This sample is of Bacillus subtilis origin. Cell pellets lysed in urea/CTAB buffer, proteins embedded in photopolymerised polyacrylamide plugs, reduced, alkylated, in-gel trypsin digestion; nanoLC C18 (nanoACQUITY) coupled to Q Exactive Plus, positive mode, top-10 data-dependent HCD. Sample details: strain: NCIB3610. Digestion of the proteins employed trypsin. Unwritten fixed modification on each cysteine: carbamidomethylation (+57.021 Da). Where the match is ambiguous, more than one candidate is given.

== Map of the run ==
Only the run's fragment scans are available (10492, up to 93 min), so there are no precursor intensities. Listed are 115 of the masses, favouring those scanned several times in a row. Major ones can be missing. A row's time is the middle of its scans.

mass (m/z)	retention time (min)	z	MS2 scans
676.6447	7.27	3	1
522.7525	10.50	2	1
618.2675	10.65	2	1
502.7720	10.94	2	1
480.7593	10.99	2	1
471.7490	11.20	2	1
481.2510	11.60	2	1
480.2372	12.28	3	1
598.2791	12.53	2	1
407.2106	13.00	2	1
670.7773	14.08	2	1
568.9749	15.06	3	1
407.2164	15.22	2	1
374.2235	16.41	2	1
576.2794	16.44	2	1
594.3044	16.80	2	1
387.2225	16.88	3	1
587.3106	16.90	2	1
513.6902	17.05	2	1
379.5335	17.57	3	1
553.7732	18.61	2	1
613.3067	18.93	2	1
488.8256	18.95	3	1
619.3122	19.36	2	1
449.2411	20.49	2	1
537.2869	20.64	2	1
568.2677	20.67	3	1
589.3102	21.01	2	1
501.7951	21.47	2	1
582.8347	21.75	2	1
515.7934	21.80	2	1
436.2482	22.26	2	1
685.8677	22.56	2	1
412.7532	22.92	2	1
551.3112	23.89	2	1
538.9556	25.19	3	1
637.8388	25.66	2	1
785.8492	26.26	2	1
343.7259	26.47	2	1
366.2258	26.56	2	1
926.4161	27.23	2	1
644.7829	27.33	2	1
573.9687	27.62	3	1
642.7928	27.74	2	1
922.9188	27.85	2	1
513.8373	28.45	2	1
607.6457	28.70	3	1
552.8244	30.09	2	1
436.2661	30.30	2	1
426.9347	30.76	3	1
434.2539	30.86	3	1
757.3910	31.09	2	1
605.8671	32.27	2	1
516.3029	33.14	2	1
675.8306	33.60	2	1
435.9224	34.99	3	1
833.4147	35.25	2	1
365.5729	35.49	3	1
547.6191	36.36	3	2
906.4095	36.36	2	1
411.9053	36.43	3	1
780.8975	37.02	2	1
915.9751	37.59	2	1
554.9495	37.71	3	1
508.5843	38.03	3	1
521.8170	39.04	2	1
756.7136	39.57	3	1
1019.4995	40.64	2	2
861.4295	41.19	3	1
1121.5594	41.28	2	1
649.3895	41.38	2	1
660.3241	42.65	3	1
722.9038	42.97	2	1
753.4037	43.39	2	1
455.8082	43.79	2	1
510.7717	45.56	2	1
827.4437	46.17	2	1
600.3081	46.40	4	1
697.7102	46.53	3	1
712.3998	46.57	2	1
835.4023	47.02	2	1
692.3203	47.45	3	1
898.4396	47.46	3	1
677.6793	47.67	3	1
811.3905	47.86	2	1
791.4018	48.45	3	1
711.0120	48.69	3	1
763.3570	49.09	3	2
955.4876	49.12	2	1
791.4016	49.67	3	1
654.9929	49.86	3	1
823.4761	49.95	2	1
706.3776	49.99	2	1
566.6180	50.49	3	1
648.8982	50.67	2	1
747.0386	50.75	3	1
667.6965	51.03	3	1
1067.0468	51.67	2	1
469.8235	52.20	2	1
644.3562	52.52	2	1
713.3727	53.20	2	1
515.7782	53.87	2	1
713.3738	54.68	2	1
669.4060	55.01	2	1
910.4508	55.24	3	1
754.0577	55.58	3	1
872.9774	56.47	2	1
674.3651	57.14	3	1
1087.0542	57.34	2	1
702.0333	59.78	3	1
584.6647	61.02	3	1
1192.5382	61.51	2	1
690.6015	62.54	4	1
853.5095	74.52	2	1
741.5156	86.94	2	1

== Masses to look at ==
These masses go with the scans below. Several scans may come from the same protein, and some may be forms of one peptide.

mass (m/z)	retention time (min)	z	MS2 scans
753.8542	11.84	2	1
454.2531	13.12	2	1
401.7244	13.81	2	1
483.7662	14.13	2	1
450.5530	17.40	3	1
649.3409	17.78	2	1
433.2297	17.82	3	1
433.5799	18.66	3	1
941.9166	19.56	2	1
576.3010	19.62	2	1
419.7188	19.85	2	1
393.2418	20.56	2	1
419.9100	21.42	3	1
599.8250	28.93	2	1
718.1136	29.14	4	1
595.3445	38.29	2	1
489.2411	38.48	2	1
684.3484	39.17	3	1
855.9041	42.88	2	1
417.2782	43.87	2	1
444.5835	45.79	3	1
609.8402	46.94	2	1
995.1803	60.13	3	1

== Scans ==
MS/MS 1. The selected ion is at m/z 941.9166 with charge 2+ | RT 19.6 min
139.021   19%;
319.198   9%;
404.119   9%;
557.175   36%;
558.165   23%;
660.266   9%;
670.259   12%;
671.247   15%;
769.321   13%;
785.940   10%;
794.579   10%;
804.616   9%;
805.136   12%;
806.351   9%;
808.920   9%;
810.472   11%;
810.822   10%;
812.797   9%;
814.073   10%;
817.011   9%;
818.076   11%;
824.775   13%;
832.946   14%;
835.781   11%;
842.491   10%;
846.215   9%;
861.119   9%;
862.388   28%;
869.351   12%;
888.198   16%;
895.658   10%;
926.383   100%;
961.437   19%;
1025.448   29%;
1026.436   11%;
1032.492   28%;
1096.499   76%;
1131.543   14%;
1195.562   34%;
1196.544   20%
Fragment annotation: {"926.383": "y10", "1096.499": "y12", "557.175": "b5-H2O", "1195.562": "y13", "1025.448": "y11", "1032.492": "y12-CH4SO", "862.388": "y10-CH4SO", "558.165": "b5-NH3", "671.247": "b6-NH3", "769.321": "b7-H2O", "869.351": "y9", "670.259": "b6-H2O", "319.198": "y3", "404.119": "b3"}
Interpretation: ENCNGLVAVGGGSSM[Oxidation]DTAK (prob. 0.90)
From: Choline dehydrogenase (gbsB, P71017)

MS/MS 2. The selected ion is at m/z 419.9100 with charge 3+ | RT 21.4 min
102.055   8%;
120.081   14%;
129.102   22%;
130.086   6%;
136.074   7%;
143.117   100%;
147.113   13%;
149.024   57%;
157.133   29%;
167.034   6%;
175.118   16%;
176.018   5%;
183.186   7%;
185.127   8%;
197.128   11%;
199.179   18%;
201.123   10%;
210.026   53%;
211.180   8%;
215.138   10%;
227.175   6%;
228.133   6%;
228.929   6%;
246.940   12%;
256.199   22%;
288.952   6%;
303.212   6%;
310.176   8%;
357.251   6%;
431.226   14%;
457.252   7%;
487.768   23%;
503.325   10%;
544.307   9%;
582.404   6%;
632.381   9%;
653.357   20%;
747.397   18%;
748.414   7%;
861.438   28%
Fragment annotation: {"487.768": "y9^2", "256.199": "a3", "129.102": "y1-H2O", "199.179": "a2", "147.113": "y1", "503.325": "y4", "632.381": "y5", "102.055": "imm. E", "130.086": "y1-NH3", "227.175": "b2"}
Interpretation: IIGTPGSERISK (prob. 0.85)
From: Cell division protein FtsK (B4122_3288, A0AAP1H7C0)

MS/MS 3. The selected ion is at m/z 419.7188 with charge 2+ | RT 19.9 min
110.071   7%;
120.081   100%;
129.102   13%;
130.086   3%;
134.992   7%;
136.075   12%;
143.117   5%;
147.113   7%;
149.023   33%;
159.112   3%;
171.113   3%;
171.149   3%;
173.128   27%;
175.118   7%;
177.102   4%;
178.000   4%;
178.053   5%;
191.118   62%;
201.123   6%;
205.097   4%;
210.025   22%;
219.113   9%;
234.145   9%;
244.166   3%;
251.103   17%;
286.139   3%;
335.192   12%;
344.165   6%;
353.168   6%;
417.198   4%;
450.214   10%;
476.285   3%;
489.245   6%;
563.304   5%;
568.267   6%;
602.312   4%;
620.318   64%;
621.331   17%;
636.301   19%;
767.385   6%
Fragment annotation: {"120.081": "imm. F", "620.318": "y6", "191.118": "a2", "129.102": "y1-H2O", "335.192": "y3", "219.113": "b2", "234.145": "y2", "147.113": "y1", "143.117": "GI-CO internal", "563.304": "y5", "205.097": "FG internal", "177.102": "FG-CO internal", "602.312": "y6-H2O", "417.198": "IDTS internal", "171.113": "GI internal", "286.139": "GID internal", "130.086": "y1-NH3"}
Interpretation: AFGIDTSK (prob. 0.99)
From: Choline dehydrogenase (gbsB, P71017)

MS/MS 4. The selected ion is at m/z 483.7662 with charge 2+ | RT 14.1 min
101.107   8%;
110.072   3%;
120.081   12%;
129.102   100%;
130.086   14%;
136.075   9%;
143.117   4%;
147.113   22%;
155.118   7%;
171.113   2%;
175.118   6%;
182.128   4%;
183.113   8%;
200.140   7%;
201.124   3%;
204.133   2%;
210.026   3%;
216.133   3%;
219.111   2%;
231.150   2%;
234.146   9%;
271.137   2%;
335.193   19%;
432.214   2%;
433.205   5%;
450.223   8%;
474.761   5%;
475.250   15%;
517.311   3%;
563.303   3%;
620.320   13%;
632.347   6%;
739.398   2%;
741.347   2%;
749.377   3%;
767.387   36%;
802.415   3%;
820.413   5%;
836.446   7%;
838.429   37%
Relative to scan 3, the neutral mass is about 128.09 Da heavier. Shared peaks include scan 3's y1, y2, y3, y5 and y6.
Fragment annotation: {"129.102": "y1-H2O", "838.429": "y8", "767.387": "y7", "147.113": "y1", "335.193": "y3", "475.250": "precursor-NH3^2", "130.086": "y1-NH3", "620.320": "y6", "120.081": "imm. F", "234.146": "y2", "101.107": "a1", "183.113": "b2-NH3", "450.223": "y4", "200.140": "b2", "632.347": "b6", "820.413": "b8", "474.761": "precursor-H2O^2", "433.205": "FGID internal", "143.117": "GI-CO internal", "182.128": "b2-H2O", "563.303": "y5", "749.377": "y7-H2O", "517.311": "b5", "802.415": "b8-H2O", "216.133": "y2-H2O", "219.111": "AF internal", "432.214": "y4-H2O", "171.113": "GI internal"}
Interpretation: KAFGIDTSK (prob. 0.99)
From: Choline dehydrogenase (gbsB, P71017)

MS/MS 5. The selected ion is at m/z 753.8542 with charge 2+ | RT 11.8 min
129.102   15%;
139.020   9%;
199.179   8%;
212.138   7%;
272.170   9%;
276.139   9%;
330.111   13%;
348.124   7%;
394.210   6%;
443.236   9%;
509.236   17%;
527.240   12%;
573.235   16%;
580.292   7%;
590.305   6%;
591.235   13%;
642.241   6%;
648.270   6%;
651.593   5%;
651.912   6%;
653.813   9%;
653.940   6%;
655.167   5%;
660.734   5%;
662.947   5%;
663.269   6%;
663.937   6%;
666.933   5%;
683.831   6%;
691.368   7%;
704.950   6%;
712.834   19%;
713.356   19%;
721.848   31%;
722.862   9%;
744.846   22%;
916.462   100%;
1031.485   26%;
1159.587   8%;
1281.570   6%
Fragment annotation: {"916.462": "y8", "1031.485": "y9", "744.846": "precursor-H2O^2", "573.235": "b5-H2O", "591.235": "b5", "330.111": "b3-H2O", "653.813": "y11^2", "443.236": "y4", "276.139": "M[Oxidation]K internal", "272.170": "y2", "1159.587": "y10", "580.292": "y10^2", "348.124": "b3", "590.305": "y5"}
Interpretation: EAM[Oxidation]KDPQTFGNPR (prob. 0.99)
From: Choline dehydrogenase (gbsB, P71017)

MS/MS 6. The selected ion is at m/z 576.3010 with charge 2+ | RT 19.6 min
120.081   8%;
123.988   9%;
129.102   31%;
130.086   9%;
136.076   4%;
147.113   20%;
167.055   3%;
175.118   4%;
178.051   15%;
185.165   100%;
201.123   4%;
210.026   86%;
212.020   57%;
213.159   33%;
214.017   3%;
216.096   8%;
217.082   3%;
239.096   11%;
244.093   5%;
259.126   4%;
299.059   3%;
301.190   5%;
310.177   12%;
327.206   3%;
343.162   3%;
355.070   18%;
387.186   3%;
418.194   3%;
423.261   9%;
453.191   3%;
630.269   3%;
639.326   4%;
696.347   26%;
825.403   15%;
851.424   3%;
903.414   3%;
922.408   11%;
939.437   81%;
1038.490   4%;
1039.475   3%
Fragment annotation: {"185.165": "a2", "939.437": "y8", "213.159": "b2", "129.102": "y1-H2O", "696.347": "y6", "147.113": "y1", "825.403": "y7", "310.177": "y2", "922.408": "y8-NH3", "423.261": "y3", "130.086": "y1-NH3", "216.096": "NE-CO internal", "244.093": "NE internal", "136.076": "imm. Y", "1038.490": "y9", "639.326": "y5", "343.162": "VNE internal", "327.206": "b3", "217.082": "SE internal", "387.186": "GSEL internal"}
Interpretation: LVNEGSELYK (prob. 0.99)
From: Choline dehydrogenase (gbsB, P71017)

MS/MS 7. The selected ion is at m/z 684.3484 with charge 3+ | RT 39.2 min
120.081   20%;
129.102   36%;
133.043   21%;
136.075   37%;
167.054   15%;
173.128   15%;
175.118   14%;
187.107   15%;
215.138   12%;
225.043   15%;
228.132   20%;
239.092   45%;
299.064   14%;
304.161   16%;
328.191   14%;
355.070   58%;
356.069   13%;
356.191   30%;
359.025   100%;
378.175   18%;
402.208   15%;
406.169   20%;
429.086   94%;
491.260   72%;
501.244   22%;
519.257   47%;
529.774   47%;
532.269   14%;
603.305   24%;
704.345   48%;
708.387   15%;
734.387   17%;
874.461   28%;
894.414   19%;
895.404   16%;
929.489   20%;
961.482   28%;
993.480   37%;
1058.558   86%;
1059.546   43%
Fragment annotation: {"1058.558": "y10", "704.345": "y6", "529.774": "y10^2", "136.075": "imm. Y", "993.480": "b8", "961.482": "y9", "874.461": "y8", "603.305": "y5", "133.043": "imm. C(cam)", "929.489": "b8-CH4SO", "894.414": "b7", "734.387": "b6", "304.161": "y2", "175.118": "y1", "532.269": "y4"}
Interpretation: KPYVM[Oxidation]VCVPSGITAVEER (prob. 0.99)
From: Cell shape-determining protein MreB (mreB, Q01465)

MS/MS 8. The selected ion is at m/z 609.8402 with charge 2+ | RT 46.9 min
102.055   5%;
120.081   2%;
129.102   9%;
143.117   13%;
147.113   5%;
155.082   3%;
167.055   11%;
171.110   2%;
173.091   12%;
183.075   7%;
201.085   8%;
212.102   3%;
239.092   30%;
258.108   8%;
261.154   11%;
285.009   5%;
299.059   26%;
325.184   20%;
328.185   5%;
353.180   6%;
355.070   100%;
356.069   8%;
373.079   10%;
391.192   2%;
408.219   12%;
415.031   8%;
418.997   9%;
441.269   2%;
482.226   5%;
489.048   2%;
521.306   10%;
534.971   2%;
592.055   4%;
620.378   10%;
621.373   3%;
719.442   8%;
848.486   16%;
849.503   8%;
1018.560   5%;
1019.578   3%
Fragment annotation: {"848.486": "y7", "408.219": "y3", "173.091": "a2", "261.154": "y2", "620.378": "y5", "521.306": "y4", "129.102": "y1-H2O", "258.108": "b3", "201.085": "b2", "719.442": "y6", "183.075": "b2-H2O", "353.180": "b4-H2O", "482.226": "b5-H2O", "147.113": "y1", "102.055": "a1", "328.185": "EVV internal", "120.081": "imm. F", "441.269": "IEVV internal", "391.192": "y3-NH3"}
Interpretation: EAGIEVVLFNK (prob. 0.99)
From: Choline dehydrogenase (gbsB, P71017)

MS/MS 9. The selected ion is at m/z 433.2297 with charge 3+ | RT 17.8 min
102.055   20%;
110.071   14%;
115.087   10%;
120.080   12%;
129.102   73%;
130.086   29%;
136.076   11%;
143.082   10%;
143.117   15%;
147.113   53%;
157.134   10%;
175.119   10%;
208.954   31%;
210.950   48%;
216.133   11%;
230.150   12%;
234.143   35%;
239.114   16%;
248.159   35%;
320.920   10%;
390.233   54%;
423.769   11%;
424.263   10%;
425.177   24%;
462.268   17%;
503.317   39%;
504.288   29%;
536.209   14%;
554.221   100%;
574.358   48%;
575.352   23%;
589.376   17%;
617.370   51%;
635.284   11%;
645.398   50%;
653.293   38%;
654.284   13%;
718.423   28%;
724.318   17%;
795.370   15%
Fragment annotation: {"554.221": "b5", "129.102": "y1-H2O", "390.233": "y4", "147.113": "y1", "645.398": "y7", "574.358": "y6", "503.317": "y5", "653.293": "b6", "234.143": "y2", "130.086": "y1-NH3", "425.177": "b4", "102.055": "imm. E", "724.318": "b7", "239.114": "b2", "795.370": "b8", "110.071": "imm. H", "536.209": "b5-H2O", "635.284": "b6-H2O", "216.133": "y2-H2O", "115.087": "AA-CO internal", "143.082": "AA internal"}
Interpretation: HTGEEVAALGVSK (prob. 0.99)
From: Choline dehydrogenase (gbsB, P71017)

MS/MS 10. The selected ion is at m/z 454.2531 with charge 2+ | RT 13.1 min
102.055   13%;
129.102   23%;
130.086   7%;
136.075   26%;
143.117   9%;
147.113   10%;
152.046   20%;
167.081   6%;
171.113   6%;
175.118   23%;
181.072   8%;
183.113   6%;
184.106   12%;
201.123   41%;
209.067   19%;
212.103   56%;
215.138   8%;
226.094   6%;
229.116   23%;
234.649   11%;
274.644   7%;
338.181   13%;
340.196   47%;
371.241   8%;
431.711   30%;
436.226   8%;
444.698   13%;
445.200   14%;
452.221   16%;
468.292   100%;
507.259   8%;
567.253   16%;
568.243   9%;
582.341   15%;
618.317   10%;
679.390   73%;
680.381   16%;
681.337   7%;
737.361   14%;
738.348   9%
Fragment annotation: {"468.292": "y4", "679.390": "y6", "212.103": "PN internal", "340.196": "y6^2", "201.123": "a2", "175.118": "y1", "229.116": "b2", "582.341": "y5", "102.055": "imm. E", "184.106": "PN-CO internal", "234.649": "y4^2", "371.241": "y3"}
Interpretation: VEPNPPVR (prob. 0.98)
From: Choline dehydrogenase (gbsB, P71017)

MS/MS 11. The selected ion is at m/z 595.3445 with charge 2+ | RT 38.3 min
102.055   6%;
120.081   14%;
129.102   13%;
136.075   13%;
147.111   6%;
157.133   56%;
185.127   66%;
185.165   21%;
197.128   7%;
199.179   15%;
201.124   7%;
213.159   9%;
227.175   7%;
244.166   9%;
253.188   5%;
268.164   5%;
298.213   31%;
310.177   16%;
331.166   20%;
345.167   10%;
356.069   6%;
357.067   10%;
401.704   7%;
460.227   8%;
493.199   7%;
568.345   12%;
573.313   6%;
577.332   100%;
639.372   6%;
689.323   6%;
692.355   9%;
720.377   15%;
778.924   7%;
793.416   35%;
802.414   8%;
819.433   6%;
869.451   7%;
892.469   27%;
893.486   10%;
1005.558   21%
Fragment annotation: {"577.332": "y5", "185.127": "b2", "157.133": "a2", "793.416": "y7", "298.213": "b3", "892.469": "y8", "185.165": "LV-CO internal", "1005.558": "y9", "310.177": "y2", "199.179": "LL-CO internal", "136.075": "imm. Y", "129.102": "y1-H2O", "213.159": "LV internal", "692.355": "y6", "227.175": "LL internal", "201.124": "VT internal", "147.111": "y1", "268.164": "PGI internal"}
Interpretation: ALLVTDPGIYK (prob. 0.99)
From: Choline dehydrogenase (gbsB, P71017)

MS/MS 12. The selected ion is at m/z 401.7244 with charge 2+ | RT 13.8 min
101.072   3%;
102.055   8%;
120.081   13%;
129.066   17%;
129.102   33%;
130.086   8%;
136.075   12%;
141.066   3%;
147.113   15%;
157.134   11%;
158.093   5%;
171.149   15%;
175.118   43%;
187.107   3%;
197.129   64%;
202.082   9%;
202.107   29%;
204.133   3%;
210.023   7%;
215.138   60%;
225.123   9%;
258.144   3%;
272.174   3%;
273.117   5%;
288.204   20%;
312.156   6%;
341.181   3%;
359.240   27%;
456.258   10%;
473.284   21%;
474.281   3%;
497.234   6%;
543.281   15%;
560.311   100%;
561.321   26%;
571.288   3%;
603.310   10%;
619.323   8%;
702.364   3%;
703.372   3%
Fragment annotation: {"560.311": "y5", "215.138": "a2", "175.118": "y1", "359.240": "y3", "473.284": "y4", "288.204": "y2", "543.281": "y5-NH3", "456.258": "y4-NH3", "225.123": "b2-H2O", "202.082": "SN internal", "102.055": "a1", "312.156": "b3-H2O", "497.234": "b5-H2O", "273.117": "SNA internal", "158.093": "y1-NH3"}
Interpretation: EISNALR (prob. 0.98)
From: Cell shape-determining protein MreB (mreB, Q01465)

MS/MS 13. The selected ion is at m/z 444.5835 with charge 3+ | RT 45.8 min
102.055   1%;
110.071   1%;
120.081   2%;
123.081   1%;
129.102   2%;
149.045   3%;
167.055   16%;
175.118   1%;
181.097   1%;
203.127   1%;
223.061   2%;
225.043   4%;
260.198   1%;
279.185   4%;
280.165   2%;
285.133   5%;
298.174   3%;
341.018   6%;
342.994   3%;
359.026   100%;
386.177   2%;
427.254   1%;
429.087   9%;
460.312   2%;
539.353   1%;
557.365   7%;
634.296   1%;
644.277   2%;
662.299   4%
Fragment annotation: {"557.365": "y5", "285.133": "b2", "662.299": "b5", "279.185": "y5^2", "129.102": "y1-H2O", "386.177": "b3", "644.277": "b5-H2O", "120.081": "imm. F", "460.312": "y4", "260.198": "y2", "102.055": "imm. E", "634.296": "a5", "539.353": "y5-H2O", "110.071": "imm. H"}
Interpretation: FHTFEIPTVIK (prob. 0.99)
From: Choline dehydrogenase (gbsB, P71017)

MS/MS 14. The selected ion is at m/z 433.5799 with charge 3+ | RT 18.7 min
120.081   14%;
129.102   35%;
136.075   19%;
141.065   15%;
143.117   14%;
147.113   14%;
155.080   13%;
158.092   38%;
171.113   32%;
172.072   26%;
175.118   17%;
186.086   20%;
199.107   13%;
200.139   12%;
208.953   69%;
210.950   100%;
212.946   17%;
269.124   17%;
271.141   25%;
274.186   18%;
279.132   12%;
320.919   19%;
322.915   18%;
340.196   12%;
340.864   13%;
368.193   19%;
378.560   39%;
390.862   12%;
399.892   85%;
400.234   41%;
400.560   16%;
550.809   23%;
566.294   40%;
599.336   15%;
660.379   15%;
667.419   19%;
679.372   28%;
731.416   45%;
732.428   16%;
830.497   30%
Fragment annotation: {"399.892": "y11^3", "731.416": "y6", "129.102": "y1-H2O", "171.113": "a2", "830.497": "y7", "550.809": "y10^2", "667.419": "y6-CH4SO", "660.379": "y5", "599.336": "y11^2", "147.113": "y1", "199.107": "b2"}
Interpretation: TPGNVVALRPM[Oxidation]K (prob. 0.99)
From: Cell shape-determining protein MreB (mreB, Q01465)

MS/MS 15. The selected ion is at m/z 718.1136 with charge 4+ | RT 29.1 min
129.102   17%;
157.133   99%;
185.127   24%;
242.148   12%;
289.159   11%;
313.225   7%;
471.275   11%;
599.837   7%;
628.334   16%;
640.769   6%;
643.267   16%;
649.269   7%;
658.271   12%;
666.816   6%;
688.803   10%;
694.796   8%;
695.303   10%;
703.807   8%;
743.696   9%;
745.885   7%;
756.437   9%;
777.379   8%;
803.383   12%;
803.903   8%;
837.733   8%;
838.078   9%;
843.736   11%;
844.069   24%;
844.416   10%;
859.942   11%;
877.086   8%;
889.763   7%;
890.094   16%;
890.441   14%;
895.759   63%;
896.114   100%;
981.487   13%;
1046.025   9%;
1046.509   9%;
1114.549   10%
Fragment annotation: {"157.133": "a2", "895.759": "y25^3", "185.127": "b2", "844.069": "y23^3 iso1", "628.334": "y5", "890.441": "b9-H2O", "981.487": "y18^2", "803.383": "y14^2", "242.148": "b3", "289.159": "y2", "843.736": "y23^3", "859.942": "y15^2", "471.275": "y8^2", "1114.549": "y20^2", "756.437": "y6", "1046.025": "y19^2", "599.837": "y11^2", "745.885": "y13^2"}
Interpretation: AIGVEATHEGSVLDYEAADGKKPLENR (prob. 0.99)
From: Choline dehydrogenase (gbsB, P71017)

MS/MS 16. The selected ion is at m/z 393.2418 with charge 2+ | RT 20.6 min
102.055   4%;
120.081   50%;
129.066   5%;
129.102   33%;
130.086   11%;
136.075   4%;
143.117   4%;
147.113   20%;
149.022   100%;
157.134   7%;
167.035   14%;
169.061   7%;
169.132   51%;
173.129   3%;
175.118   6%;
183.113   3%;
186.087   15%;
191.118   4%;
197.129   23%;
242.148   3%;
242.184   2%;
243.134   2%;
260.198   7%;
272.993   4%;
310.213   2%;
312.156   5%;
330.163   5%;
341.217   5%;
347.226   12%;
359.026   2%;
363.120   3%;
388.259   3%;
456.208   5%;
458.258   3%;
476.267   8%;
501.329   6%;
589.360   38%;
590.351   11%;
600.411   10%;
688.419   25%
Fragment annotation: {"169.132": "a2", "589.360": "y5", "129.102": "y1-H2O", "688.419": "y6", "197.129": "b2", "147.113": "y1", "347.226": "y3", "130.086": "y1-NH3", "476.267": "y4", "260.198": "y2", "102.055": "imm. E", "458.258": "y4-H2O", "310.213": "b3"}
Interpretation: PVIESLK (prob. 0.95)
From: Choline dehydrogenase (gbsB, P71017)

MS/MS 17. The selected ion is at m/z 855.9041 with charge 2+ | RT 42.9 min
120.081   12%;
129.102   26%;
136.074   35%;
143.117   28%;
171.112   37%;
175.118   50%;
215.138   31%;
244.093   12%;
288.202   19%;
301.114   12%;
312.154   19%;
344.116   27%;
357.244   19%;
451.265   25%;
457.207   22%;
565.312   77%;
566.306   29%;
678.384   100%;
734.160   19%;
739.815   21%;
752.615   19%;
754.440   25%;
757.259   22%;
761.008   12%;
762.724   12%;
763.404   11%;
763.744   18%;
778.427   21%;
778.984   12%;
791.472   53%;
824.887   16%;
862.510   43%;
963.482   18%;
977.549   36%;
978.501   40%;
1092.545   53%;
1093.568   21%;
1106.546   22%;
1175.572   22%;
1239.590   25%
Fragment annotation: {"678.384": "y5", "565.312": "y4", "791.472": "y6", "175.118": "y1", "862.510": "y7", "171.112": "b2", "977.549": "y8", "136.074": "imm. Y", "143.117": "a2", "451.265": "y3", "1239.590": "y10", "288.202": "y2", "244.093": "AGD internal"}
Interpretation: VAGDEM[Oxidation]DDAIINYIR (prob. 0.99)
From: Cell shape-determining protein MreB (mreB, Q01465)

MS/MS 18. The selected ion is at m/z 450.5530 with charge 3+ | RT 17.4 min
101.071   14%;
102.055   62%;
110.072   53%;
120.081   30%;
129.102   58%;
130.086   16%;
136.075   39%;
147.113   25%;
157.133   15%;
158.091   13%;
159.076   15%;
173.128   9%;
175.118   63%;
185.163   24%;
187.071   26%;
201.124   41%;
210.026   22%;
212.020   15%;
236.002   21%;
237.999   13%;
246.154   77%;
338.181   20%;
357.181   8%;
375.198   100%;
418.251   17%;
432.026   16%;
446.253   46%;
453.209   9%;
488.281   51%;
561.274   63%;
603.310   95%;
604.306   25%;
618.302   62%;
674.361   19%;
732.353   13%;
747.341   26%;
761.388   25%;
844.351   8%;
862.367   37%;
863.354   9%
Fragment annotation: {"375.198": "y3", "603.310": "y5", "246.154": "y2", "175.118": "y1", "561.274": "b5", "102.055": "imm. E", "618.302": "b6", "488.281": "y4", "446.253": "b4", "862.367": "b8", "120.081": "imm. F", "187.071": "AD internal", "747.341": "b7", "159.076": "AD-CO internal", "732.353": "y6", "158.091": "y1-NH3", "844.351": "b8-H2O"}
Interpretation: RAFADGEDLEAR (prob. 0.99)
From: Choline dehydrogenase (gbsB, P71017)

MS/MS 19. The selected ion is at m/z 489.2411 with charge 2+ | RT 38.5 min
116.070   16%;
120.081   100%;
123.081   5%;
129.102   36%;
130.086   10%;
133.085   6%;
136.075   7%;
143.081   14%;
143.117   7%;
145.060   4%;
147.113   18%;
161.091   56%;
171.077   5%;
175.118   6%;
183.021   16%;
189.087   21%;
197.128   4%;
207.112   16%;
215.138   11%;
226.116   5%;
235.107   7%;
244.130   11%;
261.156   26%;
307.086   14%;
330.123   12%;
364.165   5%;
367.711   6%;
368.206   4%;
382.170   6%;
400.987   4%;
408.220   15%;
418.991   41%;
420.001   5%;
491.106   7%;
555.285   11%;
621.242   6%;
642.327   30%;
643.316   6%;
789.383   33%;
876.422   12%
Fragment annotation: {"120.081": "imm. F", "161.091": "a2", "129.102": "y1-H2O", "789.383": "y6", "642.327": "y5", "261.156": "y2", "189.087": "b2", "147.113": "y1", "207.112": "SF-CO internal", "408.220": "y3", "876.422": "y7", "555.285": "y4", "244.130": "y2-NH3", "130.086": "y1-NH3", "235.107": "SF internal", "171.077": "b2-H2O"}
Interpretation: TSFSFFNK (prob. 0.99)
From: Uncharacterized protein YsmA (ysmA, P11469)

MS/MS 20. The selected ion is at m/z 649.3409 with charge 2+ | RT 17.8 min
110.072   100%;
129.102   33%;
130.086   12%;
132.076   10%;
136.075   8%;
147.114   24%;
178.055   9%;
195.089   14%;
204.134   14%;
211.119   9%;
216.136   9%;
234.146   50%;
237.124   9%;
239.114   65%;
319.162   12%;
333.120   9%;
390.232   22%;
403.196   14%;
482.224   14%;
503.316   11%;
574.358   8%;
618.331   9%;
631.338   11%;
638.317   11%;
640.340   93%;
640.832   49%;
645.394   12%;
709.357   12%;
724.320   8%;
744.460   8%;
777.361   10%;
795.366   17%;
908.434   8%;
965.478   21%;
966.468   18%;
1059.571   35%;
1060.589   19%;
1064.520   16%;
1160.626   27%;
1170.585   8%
Same neutral mass as scan 9, in a different charge state and at about the same time. Recurring here: scan 9's b7, b8, y1, y2, y4, y5, y6 and y7.
Fragment annotation: {"110.072": "imm. H", "640.340": "precursor-H2O^2", "239.114": "b2", "234.146": "y2", "640.832": "precursor-NH3^2", "1059.571": "y11", "129.102": "y1-H2O", "1160.626": "y12", "147.114": "y1", "390.232": "y4", "965.478": "b10", "795.366": "b8", "1064.520": "b11", "130.086": "y1-NH3", "645.394": "y7", "503.316": "y5", "777.361": "b8-H2O", "211.119": "a2", "216.136": "y2-H2O", "724.320": "b7", "908.434": "b9", "574.358": "y6", "744.460": "y8"}
Interpretation: HTGEEVAALGVSK (prob. 0.99)
From: Choline dehydrogenase (gbsB, P71017)

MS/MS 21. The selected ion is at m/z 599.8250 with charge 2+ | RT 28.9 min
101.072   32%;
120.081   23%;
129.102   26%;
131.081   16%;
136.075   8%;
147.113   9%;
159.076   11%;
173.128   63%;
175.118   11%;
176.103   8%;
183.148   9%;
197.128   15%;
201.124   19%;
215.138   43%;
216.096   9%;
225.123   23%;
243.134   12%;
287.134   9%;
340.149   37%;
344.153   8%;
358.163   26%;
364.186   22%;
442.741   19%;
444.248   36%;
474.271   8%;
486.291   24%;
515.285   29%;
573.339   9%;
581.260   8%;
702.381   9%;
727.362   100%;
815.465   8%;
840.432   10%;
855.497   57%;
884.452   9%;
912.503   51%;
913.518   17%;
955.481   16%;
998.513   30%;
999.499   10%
Fragment annotation: {"515.285": "b5", "129.102": "y1-H2O", "442.741": "y8^2", "147.113": "y1"}
Interpretation: EKGLSAHESLK (prob. 0.20) or EKKEFNYLK (prob. 0.15)
From: ORC1/DEAH AAA+ ATPase domain-containing protein (B4122_4559, A0AAP1E0I2), if the peptide is right

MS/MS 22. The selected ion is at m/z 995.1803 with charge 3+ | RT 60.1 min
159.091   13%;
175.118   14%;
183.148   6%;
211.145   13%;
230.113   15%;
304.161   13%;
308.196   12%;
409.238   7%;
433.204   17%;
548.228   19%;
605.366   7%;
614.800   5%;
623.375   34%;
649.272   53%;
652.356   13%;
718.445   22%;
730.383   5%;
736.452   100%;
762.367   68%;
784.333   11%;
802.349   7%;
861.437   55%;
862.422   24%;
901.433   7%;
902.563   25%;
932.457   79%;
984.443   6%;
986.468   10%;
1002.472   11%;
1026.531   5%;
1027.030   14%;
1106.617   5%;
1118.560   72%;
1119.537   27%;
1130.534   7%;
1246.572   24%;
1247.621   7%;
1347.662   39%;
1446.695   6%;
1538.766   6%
Fragment annotation: {"736.452": "b7", "932.457": "y8", "1118.560": "y9", "762.367": "y6", "861.437": "y7", "649.272": "y5", "1347.662": "y11", "623.375": "b6", "718.445": "b7-H2O", "548.228": "y4", "433.204": "y3", "230.113": "TQ internal", "175.118": "y1", "211.145": "b2", "304.161": "y2", "159.091": "imm. W", "308.196": "b3", "605.366": "b6-H2O", "1446.695": "y12", "183.148": "a2", "614.800": "y10-H2O^2"}
Interpretation: IPPLTTIPTTAGTGSEVTQWAVITDEER (prob. 0.99)
From: Choline dehydrogenase (gbsB, P71017)

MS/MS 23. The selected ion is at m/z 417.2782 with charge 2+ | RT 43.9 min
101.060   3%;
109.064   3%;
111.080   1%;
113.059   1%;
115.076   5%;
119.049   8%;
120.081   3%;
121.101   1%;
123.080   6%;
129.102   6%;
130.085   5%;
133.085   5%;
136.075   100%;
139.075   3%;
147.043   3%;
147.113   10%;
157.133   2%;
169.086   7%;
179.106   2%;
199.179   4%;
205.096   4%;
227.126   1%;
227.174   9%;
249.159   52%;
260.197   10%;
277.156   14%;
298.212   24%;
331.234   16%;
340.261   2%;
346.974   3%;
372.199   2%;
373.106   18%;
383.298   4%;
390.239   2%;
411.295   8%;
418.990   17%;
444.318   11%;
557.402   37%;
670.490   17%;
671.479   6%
Fragment annotation: {"136.075": "imm. Y", "249.159": "a2", "557.402": "y5", "298.212": "LIA internal", "670.490": "y6", "331.234": "y3", "277.156": "b2", "444.318": "y4", "147.113": "y1", "260.197": "y2", "227.174": "LL internal", "411.295": "LLIA internal", "129.102": "y1-H2O", "130.085": "y1-NH3", "199.179": "LL-CO internal", "340.261": "LLI internal", "390.239": "b3"}
Interpretation: YLLIAIK (prob. 0.99)
From: Flavohemoprotein (hmp, P49852)

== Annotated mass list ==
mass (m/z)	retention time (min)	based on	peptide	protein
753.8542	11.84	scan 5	EAM[Oxidation]KDPQTFGNPR	gbsB
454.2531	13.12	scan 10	VEPNPPVR	gbsB
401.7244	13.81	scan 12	EISNALR	mreB
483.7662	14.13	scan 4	KAFGIDTSK	gbsB
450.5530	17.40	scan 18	RAFADGEDLEAR	gbsB
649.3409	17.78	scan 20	HTGEEVAALGVSK	gbsB
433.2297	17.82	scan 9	HTGEEVAALGVSK	gbsB
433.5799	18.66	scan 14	TPGNVVALRPM[Oxidation]K	mreB
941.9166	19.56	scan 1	ENCNGLVAVGGGSSM[Oxidation]DTAK	gbsB
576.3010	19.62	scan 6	LVNEGSELYK	gbsB
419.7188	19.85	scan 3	AFGIDTSK	gbsB
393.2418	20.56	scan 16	PVIESLK	gbsB
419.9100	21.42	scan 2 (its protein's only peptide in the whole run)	IIGTPGSERISK	Cell division protein FtsK (A0AAP1H7C0) (rests on one peptide)
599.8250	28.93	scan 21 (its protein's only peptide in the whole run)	EKGLSAHESLK (only a guess)	ORC1/DEAH AAA+ ATPase domain-containing protein (A0AAP1E0I2), if the peptide is right (rests on one peptide)
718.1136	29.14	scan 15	AIGVEATHEGSVLDYEAADGKKPLENR	gbsB
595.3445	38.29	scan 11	ALLVTDPGIYK	gbsB
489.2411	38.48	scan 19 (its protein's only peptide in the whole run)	TSFSFFNK	ysmA (rests on one peptide)
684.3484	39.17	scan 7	KPYVM[Oxidation]VCVPSGITAVEER	mreB
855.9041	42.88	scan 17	VAGDEM[Oxidation]DDAIINYIR	mreB
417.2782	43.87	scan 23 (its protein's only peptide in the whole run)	YLLIAIK	hmp (rests on one peptide)
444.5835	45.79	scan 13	FHTFEIPTVIK	gbsB
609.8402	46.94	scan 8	EAGIEVVLFNK	gbsB
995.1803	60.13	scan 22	IPPLTTIPTTAGTGSEVTQWAVITDEER	gbsB

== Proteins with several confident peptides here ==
- Scans 1, 3, 4, 5, 6, 8, 9, 10, 11, 13, 15, 16, 18, 20 and 22: 14 peptides of Choline dehydrogenase (gbsB, P71017). These scans cover residues 13-23, 31-54, 60-95, 97-170, 242-253, 318-326 and 368-380 of its 402 residues.
- Scans 7, 12, 14 and 17: 4 peptides of Cell shape-determining protein MreB (mreB, Q01465). These scans cover residues 58-69, 100-117, 182-196 and 248-254 of its 337 residues.